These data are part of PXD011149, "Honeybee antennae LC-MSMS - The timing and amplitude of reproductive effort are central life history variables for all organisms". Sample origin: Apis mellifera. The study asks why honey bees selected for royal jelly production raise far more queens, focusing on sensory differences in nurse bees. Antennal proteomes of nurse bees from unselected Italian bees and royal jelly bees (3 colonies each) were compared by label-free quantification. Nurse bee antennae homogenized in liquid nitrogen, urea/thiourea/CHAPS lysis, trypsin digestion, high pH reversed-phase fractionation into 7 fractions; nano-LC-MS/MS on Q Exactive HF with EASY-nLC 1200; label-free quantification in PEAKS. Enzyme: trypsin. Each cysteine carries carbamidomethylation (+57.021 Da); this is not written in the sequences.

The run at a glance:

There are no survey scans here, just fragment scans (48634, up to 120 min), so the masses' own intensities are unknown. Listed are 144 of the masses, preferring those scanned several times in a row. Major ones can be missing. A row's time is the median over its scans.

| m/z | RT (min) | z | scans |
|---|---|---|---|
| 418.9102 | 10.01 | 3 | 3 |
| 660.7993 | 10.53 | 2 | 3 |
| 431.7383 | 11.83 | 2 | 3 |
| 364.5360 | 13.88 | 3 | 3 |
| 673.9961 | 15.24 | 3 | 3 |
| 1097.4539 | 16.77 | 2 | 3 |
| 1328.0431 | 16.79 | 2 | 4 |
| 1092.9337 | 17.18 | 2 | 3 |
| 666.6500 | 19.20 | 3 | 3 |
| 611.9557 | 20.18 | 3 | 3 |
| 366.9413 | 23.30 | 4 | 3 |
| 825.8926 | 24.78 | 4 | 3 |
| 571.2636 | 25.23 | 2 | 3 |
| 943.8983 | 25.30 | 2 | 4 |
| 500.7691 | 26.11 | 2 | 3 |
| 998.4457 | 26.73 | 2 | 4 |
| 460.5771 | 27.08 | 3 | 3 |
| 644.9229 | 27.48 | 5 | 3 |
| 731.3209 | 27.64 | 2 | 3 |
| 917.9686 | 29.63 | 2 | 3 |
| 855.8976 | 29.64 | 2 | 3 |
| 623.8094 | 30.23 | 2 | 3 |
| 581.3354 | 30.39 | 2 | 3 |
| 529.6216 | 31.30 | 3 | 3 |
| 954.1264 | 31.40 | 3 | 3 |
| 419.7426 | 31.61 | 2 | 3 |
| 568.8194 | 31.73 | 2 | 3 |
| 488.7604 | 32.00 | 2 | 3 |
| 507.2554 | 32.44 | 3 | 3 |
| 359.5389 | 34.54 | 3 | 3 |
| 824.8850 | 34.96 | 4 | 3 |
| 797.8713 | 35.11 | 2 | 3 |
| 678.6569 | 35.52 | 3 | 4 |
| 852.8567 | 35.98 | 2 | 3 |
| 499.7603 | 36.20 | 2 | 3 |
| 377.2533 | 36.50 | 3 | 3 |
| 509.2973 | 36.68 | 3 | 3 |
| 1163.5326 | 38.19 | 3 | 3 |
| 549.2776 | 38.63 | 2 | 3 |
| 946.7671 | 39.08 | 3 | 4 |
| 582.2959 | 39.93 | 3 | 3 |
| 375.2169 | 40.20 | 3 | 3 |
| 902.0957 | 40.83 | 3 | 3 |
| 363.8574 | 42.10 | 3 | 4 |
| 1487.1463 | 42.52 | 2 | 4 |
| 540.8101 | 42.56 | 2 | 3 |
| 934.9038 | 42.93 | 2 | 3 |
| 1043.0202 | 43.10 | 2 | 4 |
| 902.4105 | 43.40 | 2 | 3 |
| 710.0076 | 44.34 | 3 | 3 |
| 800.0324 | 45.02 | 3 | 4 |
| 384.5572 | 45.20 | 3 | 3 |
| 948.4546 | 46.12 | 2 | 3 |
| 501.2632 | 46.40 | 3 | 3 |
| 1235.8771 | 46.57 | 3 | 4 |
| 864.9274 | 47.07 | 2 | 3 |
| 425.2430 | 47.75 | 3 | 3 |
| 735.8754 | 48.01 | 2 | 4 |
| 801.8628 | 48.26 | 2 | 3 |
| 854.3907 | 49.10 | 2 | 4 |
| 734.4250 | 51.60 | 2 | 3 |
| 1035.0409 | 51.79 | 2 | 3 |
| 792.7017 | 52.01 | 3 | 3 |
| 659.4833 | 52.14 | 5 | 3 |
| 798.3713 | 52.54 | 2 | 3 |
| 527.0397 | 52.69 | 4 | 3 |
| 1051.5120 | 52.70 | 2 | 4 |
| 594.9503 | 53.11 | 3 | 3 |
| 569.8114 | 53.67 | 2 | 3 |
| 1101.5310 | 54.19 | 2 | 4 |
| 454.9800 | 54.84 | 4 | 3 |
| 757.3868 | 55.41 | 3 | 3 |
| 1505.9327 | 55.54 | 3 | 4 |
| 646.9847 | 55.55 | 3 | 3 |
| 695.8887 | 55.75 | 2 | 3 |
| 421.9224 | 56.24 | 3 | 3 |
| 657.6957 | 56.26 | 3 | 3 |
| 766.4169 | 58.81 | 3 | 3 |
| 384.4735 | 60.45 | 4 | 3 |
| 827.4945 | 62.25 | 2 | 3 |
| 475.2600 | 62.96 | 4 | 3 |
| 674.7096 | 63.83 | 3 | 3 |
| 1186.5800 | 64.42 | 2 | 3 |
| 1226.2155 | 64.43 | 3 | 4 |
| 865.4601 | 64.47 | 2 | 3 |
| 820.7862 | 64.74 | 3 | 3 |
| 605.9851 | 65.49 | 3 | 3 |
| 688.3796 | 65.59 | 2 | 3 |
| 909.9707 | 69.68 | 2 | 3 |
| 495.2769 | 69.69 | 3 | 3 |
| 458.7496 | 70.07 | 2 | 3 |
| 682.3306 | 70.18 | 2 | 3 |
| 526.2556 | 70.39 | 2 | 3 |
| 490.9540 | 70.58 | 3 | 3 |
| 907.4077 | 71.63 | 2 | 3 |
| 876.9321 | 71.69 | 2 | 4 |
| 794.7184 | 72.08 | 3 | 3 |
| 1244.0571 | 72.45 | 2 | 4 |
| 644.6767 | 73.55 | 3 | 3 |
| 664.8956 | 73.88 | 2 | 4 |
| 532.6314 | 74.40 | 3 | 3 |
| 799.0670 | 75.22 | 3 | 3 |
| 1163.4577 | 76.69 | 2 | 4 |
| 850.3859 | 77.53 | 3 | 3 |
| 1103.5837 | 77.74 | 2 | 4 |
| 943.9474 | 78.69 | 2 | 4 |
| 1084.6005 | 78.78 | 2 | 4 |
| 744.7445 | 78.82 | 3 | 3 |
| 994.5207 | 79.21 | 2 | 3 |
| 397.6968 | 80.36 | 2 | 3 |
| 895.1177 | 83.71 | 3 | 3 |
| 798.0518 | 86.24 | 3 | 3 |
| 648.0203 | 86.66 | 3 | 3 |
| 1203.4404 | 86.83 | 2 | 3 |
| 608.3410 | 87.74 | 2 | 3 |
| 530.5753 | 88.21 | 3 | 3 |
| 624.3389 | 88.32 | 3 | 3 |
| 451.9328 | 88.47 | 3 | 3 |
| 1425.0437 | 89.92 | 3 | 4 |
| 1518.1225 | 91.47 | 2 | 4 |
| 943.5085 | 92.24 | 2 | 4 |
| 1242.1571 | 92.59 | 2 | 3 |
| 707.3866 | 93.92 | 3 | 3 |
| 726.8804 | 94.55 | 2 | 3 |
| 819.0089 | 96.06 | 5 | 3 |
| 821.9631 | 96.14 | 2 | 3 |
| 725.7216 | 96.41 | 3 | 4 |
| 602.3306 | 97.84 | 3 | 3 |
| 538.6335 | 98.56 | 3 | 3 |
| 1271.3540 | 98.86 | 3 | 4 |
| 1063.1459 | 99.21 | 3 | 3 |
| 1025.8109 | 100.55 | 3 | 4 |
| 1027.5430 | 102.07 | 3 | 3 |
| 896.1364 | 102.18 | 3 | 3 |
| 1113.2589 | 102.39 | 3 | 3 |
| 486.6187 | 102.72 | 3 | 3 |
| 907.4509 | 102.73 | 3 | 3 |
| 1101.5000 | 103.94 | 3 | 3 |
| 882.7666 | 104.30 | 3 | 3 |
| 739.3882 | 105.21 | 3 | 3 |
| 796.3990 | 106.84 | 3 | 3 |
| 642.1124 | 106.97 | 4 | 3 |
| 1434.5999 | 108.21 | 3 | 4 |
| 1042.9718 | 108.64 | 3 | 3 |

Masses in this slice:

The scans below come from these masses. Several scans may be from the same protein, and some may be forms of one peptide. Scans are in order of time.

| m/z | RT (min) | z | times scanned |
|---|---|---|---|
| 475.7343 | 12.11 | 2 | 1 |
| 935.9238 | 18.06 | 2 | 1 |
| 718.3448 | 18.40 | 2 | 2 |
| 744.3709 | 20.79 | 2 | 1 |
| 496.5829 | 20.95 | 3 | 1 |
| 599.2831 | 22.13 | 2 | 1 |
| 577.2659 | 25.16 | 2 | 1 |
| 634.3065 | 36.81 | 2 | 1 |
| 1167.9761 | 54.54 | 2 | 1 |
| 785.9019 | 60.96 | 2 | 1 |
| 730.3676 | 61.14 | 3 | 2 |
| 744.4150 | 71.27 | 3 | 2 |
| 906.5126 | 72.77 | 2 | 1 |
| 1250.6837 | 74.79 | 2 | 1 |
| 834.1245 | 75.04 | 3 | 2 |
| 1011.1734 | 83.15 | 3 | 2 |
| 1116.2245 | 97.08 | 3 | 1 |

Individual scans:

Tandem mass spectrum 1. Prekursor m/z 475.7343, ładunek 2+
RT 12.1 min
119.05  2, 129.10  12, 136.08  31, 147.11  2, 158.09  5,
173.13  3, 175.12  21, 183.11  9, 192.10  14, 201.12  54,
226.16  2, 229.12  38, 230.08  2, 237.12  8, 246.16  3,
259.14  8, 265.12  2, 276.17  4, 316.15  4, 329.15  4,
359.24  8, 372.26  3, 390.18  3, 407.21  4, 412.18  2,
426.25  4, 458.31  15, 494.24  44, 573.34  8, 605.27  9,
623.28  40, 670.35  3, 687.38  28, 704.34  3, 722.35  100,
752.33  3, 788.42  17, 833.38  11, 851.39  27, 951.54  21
Identified fragments: y1 +R at 175.12; y2 +T at 276.17; y3 +M at 407.21; y4 +S at 494.24; y5 +E at 623.28; y6 +V at 722.35; y7 +E at 851.39; b2 +VE at 229.12; y1-NH3 at 158.09; y2-NH3 at 259.14; y3-NH3 at 390.18; y5-H2O at 605.27; y6-H2O at 704.34; y7-H2O at 833.38; a2 at 201.12; VES internal at 316.15
Match: VEVESMTR
Confidence: high
Protein: Dolichyl-diphosphooligosaccharide-protein glycosyltransferase subunit TMEM258 (100578943, A0A7M7IS61)

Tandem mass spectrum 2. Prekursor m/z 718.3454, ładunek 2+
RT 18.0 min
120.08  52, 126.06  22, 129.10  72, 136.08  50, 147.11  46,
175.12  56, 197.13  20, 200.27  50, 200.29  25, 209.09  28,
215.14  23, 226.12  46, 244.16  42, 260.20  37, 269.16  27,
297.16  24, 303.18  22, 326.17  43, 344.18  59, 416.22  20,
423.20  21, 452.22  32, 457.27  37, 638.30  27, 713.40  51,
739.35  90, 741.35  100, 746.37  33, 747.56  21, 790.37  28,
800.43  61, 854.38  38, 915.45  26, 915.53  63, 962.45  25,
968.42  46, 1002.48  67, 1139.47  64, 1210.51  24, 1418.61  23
Identified fragments: y1 +R at 175.12; y4 +GSP at 416.22; y7 +PTV at 713.40; y8 +S at 800.43; y9 +D at 915.45; y10 +S at 1002.48; y13-H2O++ at 638.30; F immonium at 120.08
Match: AASGFSDSPTVGSPR
Confidence: fairly high
Protein: Anion exchange protein (LOC725581, A0A7M7SR35)

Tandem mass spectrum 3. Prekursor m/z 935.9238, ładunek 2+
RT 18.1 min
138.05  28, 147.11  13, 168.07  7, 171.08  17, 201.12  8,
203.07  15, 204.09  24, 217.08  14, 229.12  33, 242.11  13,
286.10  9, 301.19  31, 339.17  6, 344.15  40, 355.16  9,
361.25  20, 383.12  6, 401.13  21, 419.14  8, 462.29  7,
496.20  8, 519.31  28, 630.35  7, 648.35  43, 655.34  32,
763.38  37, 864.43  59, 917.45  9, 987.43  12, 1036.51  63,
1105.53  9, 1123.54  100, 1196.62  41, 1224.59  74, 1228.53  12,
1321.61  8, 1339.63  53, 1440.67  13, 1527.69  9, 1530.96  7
Identified fragments: nothing assigned
Match: no reliable match

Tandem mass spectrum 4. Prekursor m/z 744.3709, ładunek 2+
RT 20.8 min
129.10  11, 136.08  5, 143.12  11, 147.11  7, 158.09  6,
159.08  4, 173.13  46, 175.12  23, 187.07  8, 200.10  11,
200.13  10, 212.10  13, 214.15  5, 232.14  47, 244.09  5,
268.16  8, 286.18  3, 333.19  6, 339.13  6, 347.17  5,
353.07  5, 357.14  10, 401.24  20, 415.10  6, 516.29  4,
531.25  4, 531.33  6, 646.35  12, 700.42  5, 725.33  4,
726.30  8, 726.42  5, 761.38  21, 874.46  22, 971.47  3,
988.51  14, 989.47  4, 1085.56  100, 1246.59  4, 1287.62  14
Identified fragments: y1 +R at 175.12; y5 at 646.35; y6 +D at 761.38; y7 +I at 874.46; y8 +N at 988.51; y9 +P at 1085.56; y11 +SD at 1287.62; y1-NH3 at 158.09; y8-NH3 at 971.47; a2 at 173.13; PN internal at 212.10
Match: SLSDPNIDDEVKR
Confidence: high
Protein: Immunoglobulin-binding protein 1 (102656107, A0A7M7GVV7)

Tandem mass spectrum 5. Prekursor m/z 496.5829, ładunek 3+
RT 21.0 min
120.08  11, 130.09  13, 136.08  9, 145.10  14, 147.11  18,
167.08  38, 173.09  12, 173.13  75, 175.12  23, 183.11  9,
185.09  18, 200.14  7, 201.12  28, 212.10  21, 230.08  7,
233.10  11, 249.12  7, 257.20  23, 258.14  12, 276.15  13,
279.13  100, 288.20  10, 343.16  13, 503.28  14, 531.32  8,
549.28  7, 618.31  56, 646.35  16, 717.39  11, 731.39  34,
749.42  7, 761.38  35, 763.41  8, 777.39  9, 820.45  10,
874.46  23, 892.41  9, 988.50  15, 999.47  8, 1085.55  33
Same neutral mass as scan 4, in a different charge state and at about the same time. Recurring here: that scan's y1, y5, y6, y7, y8 and y9.
Identified fragments: y1 +R at 175.12; y4 +EVK at 531.32; y5 +D at 646.35; y6 +D at 761.38; y7 +I at 874.46; y8 +N at 988.50; y9 +P at 1085.55; b2 +SL at 201.12; b2-H2O at 183.11; a2 at 173.13; NID internal at 343.16
Match: SLSDPNIDDEVKR
Confidence: high
Protein: Immunoglobulin-binding protein 1 (102656107, A0A7M7GVV7)

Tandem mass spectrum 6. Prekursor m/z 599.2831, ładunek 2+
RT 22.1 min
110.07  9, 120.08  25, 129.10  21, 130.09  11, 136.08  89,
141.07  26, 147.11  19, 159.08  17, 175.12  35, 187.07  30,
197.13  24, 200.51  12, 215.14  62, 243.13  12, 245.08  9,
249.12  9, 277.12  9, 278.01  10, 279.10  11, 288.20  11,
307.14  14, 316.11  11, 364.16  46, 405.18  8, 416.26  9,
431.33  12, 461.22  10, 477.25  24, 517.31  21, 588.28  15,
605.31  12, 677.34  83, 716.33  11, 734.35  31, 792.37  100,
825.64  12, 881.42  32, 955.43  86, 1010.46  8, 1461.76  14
Identified fragments: y1 +R at 175.12; y2 +I at 288.20; y3 +Q at 416.26; y4 +T at 517.31; y5 +C at 677.34; y6 +D at 792.37; y7 +Y at 955.43; b2 +EL at 243.13; a2 at 215.14; YD internal at 279.10; Y immonium at 136.08
Match: ELYDCTQIR
Confidence: high
Protein: UPF0769 protein C21orf59 homolog isoform X1 (LOC550899, A0A7M7GZ52)
Apparently also in the isolation window: ADEFEQIGCK (2+), giving y1 at 147.11; b2 at 187.07; y2 at 307.14; b3 at 316.11; y3 at 364.16; y4 at 477.25; y5 at 605.31; y6 at 734.35; y7 at 881.42; y8 at 1010.46

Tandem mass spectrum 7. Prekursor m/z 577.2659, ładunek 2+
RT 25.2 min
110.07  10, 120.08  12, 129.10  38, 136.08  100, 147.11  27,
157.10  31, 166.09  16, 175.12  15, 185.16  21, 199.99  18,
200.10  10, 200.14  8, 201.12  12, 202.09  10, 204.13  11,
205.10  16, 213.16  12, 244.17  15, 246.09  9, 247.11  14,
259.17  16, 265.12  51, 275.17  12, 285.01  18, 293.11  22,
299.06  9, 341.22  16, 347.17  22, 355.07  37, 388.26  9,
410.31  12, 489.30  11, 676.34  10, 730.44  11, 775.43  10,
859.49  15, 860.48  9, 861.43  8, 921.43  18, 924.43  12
Identified fragments: y1 +K at 147.11; y6 at 676.34; y8 +NM at 921.43; y1-H2O at 129.10; a2 at 205.10
Match: TMNMLEDATK
Confidence: fairly high
Protein: Immunoglobulin-binding protein 1 (102656107, A0A7M7GVV7)

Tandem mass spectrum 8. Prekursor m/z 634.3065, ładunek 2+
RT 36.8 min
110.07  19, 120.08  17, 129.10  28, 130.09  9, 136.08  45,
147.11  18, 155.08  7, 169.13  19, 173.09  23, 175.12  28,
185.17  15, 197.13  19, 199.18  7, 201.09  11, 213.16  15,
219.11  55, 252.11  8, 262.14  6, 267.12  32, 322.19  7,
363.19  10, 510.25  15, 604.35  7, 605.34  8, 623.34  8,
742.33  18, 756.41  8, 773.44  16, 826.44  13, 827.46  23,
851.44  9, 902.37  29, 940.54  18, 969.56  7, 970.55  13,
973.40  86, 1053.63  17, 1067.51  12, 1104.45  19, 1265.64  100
Identified fragments: y1 +K at 147.11; y2 +D at 262.14; y3 +T at 363.19; y4 +F at 510.25; y5 +L at 623.34; y7 +DL at 851.44; y9 +SE at 1067.51; b2 +AE at 201.09; y1-H2O at 129.10; y1-NH3 at 130.09; a2 at 173.09; F immonium at 120.08
Match: AESEDLLFTDK
Confidence: high
Protein: Nodal modulator 3 isoform X1 (LOC725048, A0A7M7MPF9)

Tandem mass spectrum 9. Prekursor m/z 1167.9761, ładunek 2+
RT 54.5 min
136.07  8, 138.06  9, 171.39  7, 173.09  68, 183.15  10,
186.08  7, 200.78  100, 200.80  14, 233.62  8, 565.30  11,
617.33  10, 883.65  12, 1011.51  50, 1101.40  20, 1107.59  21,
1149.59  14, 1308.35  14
Identified fragments: y2 +PG at 173.09; b10 at 1101.40; y6-H2O at 565.30; Y immonium at 136.07
Match: GSEHESTEDEPDFYEEAPLPG
Confidence: low
Protein: Anion exchange protein (LOC725581, A0A7M7SR35), if the peptide is right

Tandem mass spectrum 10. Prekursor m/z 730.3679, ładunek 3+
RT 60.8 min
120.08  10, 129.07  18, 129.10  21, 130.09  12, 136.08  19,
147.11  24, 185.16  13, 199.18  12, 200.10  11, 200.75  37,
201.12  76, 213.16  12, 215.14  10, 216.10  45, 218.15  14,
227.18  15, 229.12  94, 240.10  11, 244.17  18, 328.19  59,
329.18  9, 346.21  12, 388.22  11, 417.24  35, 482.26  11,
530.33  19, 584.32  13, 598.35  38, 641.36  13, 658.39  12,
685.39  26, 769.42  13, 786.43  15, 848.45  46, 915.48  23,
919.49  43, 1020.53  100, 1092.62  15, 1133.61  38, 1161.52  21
Identified fragments: y1 +K at 147.11; y2 +A at 218.15; y3 +Q at 346.21; y4 +A at 417.24; y5 +L at 530.33; y6 +Q at 658.39; y8 +EQ at 915.48; b2 +TN at 216.10; b10 at 1161.52; y1-H2O at 129.10; y1-NH3 at 130.09; y2-NH3 at 201.12; y3-NH3 at 329.18; y6-NH3 at 641.36; y7-NH3 at 769.42; y15-H2O++ at 848.45
Match: TNMEDDRVSLLEQQLAQAK
Confidence: high
Protein: Uncharacterized protein LOC408583 isoform X3 (LOC408583, A0A7M7MWN8)
Apparently also in the isolation window: DIVITAYSPLGSPK (2+), giving b2 at 229.12; y2 at 244.17; b3 at 328.19; y4 at 388.22; y6 at 598.35; y7 at 685.39; y10 at 1020.53; y11 at 1133.61

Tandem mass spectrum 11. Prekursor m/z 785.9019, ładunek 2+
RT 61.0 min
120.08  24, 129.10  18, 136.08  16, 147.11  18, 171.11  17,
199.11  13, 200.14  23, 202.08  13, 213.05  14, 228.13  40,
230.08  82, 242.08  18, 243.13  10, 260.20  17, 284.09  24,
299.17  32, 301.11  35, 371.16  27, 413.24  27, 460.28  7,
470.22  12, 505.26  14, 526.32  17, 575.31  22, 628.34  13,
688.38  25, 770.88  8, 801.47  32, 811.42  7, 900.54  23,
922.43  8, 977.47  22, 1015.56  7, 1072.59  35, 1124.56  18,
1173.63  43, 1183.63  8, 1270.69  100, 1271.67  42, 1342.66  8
Identified fragments: y1 +K at 147.11; y2 +L at 260.20; y4 +EA at 460.28; y5 +D at 575.31; y6 +L at 688.38; y7 +L at 801.47; y8 +V at 900.54; y9 +D at 1015.56; y10 +G at 1072.59; y11 +T at 1173.63; y12 +P at 1270.69; b2 +ND at 230.08; b3 +A at 301.11; y1-H2O at 129.10; b2-NH3 at 213.05; b3-NH3 at 284.09; a2 at 202.08; PT-CO internal at 171.11; PT internal at 199.11; PTGD internal at 371.16; PTGDV internal at 470.22
Match: NDAPTGDVLLDEALK
Confidence: high
Protein: Golgi phosphoprotein 3 homolog sauron (LOC412824, A0A7M7GNV0)

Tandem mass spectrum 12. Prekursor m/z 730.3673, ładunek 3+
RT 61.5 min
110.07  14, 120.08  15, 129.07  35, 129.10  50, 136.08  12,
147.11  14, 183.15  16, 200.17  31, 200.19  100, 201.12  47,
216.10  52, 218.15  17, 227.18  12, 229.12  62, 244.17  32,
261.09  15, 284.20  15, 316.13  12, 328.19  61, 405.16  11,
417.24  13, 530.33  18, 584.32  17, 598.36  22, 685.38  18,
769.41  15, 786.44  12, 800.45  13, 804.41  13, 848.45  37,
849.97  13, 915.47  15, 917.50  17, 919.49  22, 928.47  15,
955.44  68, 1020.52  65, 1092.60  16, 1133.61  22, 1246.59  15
Same precursor as scan 10. Recurring here: that scan's b2, y1, y2, y4 and y5.
Identified fragments: y1 +K at 147.11; y2 +A at 218.15; y4 +AQ at 417.24; y5 +L at 530.33; y7 +QQ at 786.44; b2 +TN at 216.10; y1-H2O at 129.10; y2-NH3 at 201.12; y15-H2O++ at 848.45
Match: TNMEDDRVSLLEQQLAQAK
Confidence: fairly high
Protein: Uncharacterized protein LOC408583 isoform X3 (LOC408583, A0A7M7MWN8)

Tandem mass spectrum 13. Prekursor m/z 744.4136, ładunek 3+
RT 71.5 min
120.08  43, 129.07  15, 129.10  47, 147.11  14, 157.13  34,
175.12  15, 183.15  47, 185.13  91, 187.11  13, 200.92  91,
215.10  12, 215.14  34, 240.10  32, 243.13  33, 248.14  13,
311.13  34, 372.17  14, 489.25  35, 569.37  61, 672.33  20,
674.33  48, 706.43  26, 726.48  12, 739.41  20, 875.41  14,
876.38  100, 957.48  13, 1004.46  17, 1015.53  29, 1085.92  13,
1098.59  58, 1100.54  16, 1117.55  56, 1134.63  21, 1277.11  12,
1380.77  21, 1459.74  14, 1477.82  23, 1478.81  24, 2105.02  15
Identified fragments: y1 +R at 175.12; y5 at 569.37; y6 +H at 706.43; y10 at 1134.63; y12 +FV at 1380.77; y13 +P at 1477.82; y13++ at 739.41; b2-H2O at 240.10; b3-H2O at 311.13; F immonium at 120.08
Match: EQAIVNVPFVNSNIHPAIIR
Confidence: fairly high
Protein: Translation initiation factor eIF2B subunit delta (724123, A0A7M7GPH6)

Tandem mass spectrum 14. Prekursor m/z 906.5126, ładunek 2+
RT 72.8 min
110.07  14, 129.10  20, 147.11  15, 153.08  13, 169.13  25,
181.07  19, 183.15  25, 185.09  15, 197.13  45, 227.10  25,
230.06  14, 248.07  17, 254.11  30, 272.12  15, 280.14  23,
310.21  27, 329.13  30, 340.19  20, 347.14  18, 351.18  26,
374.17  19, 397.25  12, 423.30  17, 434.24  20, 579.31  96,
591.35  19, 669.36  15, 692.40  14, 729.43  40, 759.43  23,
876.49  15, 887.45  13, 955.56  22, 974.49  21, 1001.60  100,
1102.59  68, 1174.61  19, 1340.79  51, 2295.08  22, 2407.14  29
Identified fragments: y1 +K at 147.11; y5 at 579.31; y6 +I at 692.40; y9 +PVL at 1001.60; y12 +PEL at 1340.79; y1-H2O at 129.10; SPS-H2O internal at 254.11; SPS internal at 272.12; LPV internal at 310.21; PEL internal at 340.19; LPVL internal at 423.30
Match: ISPSSPELPVLIPTAYK
Confidence: fairly high
Protein: Nodal modulator 3 isoform X1 (LOC725048, A0A7M7MPF9)

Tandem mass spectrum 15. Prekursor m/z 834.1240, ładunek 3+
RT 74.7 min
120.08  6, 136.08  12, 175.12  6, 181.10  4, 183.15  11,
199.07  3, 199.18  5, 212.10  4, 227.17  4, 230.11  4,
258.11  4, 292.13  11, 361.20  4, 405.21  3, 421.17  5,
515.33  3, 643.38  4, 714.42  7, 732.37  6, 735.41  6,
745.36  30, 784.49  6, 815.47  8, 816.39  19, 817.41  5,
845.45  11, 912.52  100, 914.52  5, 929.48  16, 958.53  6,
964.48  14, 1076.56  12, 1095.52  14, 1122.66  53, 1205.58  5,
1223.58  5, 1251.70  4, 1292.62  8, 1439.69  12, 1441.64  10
Identified fragments: y1 +R at 175.12; y4 +LVQ at 515.33; y5 +Q at 643.38; y6 +A at 714.42; y7 +T at 815.47; y8 +P at 912.52; y10 +PI at 1122.66; y11 +E at 1251.70; b6 at 732.37; b7 +L at 845.45; b8 +I at 958.53; LI-CO internal at 199.18; LI internal at 227.17; QE internal at 258.11; QY internal at 292.13; YQL internal at 405.21; YQE internal at 421.17; Y immonium at 136.08
Match: IAQQYQLIYQEPIPTAQLVQR
Confidence: high
Protein: Proteasome subunit alpha type (LOC409802, A0A7M7TF29)
Apparently also in the isolation window: QTFSEFLAPTGEWR (2+), giving b2 at 230.11; y2 at 361.20; y6 at 745.36; y8 at 929.48; y9 at 1076.56; y11 at 1292.62; y12 at 1439.69

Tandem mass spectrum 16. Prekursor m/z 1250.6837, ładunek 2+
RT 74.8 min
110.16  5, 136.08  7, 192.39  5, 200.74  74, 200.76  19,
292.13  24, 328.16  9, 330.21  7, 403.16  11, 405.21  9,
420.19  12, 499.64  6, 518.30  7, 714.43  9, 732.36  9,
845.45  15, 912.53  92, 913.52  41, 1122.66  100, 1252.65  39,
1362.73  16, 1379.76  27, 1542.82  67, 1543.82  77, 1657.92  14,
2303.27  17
The same neutral mass as scan 15, at another charge and at about the same time. Recurring here: scan 15's b6, b7, y6, y8 and y10.
Identified fragments: y6 at 714.43; y8 +PT at 912.53; y10 +PI at 1122.66; y12 +QE at 1379.76; y13 +Y at 1542.82; b6 at 732.36; b7 +L at 845.45; y12-NH3 at 1362.73; QY internal at 292.13; AQQ internal at 328.16; YQL internal at 405.21; QQY internal at 420.19; YQLI internal at 518.30; Y immonium at 136.08; y13 iso1 at 1543.82
Match: IAQQYQLIYQEPIPTAQLVQR
Confidence: fairly high
Protein: Proteasome subunit alpha type (LOC409802, A0A7M7TF29)

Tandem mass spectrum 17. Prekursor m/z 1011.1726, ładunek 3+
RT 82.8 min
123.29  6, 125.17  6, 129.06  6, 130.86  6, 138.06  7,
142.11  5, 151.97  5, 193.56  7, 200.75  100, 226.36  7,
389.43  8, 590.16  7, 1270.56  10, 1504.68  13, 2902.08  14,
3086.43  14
Identified fragments: nothing assigned
Match: not identified

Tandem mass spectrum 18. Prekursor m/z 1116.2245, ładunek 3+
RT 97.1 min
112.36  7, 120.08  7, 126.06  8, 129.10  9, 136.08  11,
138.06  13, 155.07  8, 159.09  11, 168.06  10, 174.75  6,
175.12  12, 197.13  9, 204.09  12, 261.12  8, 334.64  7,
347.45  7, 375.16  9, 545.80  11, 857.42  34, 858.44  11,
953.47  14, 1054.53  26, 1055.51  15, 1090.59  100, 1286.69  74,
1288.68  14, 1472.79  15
Identified fragments: nothing assigned
Match: unidentified

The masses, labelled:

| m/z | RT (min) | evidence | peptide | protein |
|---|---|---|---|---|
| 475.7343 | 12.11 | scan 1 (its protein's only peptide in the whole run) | VEVESMTR | Dolichyl-diphosphooligosaccharide-protein glycosyltransferase subunit TMEM258 (A0A7M7IS61) (rests on one peptide) |
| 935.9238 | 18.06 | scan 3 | unassigned | - |
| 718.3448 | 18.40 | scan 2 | AASGFSDSPTVGSPR | Anion exchange protein (A0A7M7SR35) |
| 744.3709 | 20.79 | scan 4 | SLSDPNIDDEVKR | Immunoglobulin-binding protein 1 (A0A7M7GVV7) |
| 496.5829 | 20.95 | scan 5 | SLSDPNIDDEVKR | Immunoglobulin-binding protein 1 (A0A7M7GVV7) |
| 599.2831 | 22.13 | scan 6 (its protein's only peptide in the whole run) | ELYDCTQIR | UPF0769 protein C21orf59 homolog isoform X1 (A0A7M7GZ52) (rests on one peptide) |
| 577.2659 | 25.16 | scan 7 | TMNMLEDATK | Immunoglobulin-binding protein 1 (A0A7M7GVV7) |
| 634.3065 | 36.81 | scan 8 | AESEDLLFTDK | Nodal modulator 3 isoform X1 (A0A7M7MPF9) |
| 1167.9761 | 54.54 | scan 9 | GSEHESTEDEPDFYEEAPLPG (uncertain) | Anion exchange protein (A0A7M7SR35), if the peptide is right |
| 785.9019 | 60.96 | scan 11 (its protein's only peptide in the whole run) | NDAPTGDVLLDEALK | Golgi phosphoprotein 3 homolog sauron (A0A7M7GNV0) (rests on one peptide) |
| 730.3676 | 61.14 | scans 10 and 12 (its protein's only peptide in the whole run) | TNMEDDRVSLLEQQLAQAK | Uncharacterized protein LOC408583 isoform X3 (A0A7M7MWN8) (rests on one peptide) |
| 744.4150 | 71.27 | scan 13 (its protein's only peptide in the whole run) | EQAIVNVPFVNSNIHPAIIR | Translation initiation factor eIF2B subunit delta (A0A7M7GPH6) (rests on one peptide) |
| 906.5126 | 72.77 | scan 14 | ISPSSPELPVLIPTAYK | Nodal modulator 3 isoform X1 (A0A7M7MPF9) |
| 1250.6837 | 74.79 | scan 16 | IAQQYQLIYQEPIPTAQLVQR | Proteasome subunit alpha type (A0A7M7TF29) |
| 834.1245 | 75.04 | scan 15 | IAQQYQLIYQEPIPTAQLVQR | Proteasome subunit alpha type (A0A7M7TF29) |
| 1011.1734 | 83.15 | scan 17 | unassigned | - |
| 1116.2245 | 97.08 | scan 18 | unassigned | - |

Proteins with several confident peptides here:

- Scans 4, 5 and 7: 2 peptides of Immunoglobulin-binding protein 1 (102656107, A0A7M7GVV7). These scans cover residues 51-60 and 185-197 of its 359 residues.
- Scans 8 and 14: 2 peptides of Nodal modulator 3 isoform X1 (LOC725048, A0A7M7MPF9). These scans cover residues 363-373 and 377-393 of its 1184 residues.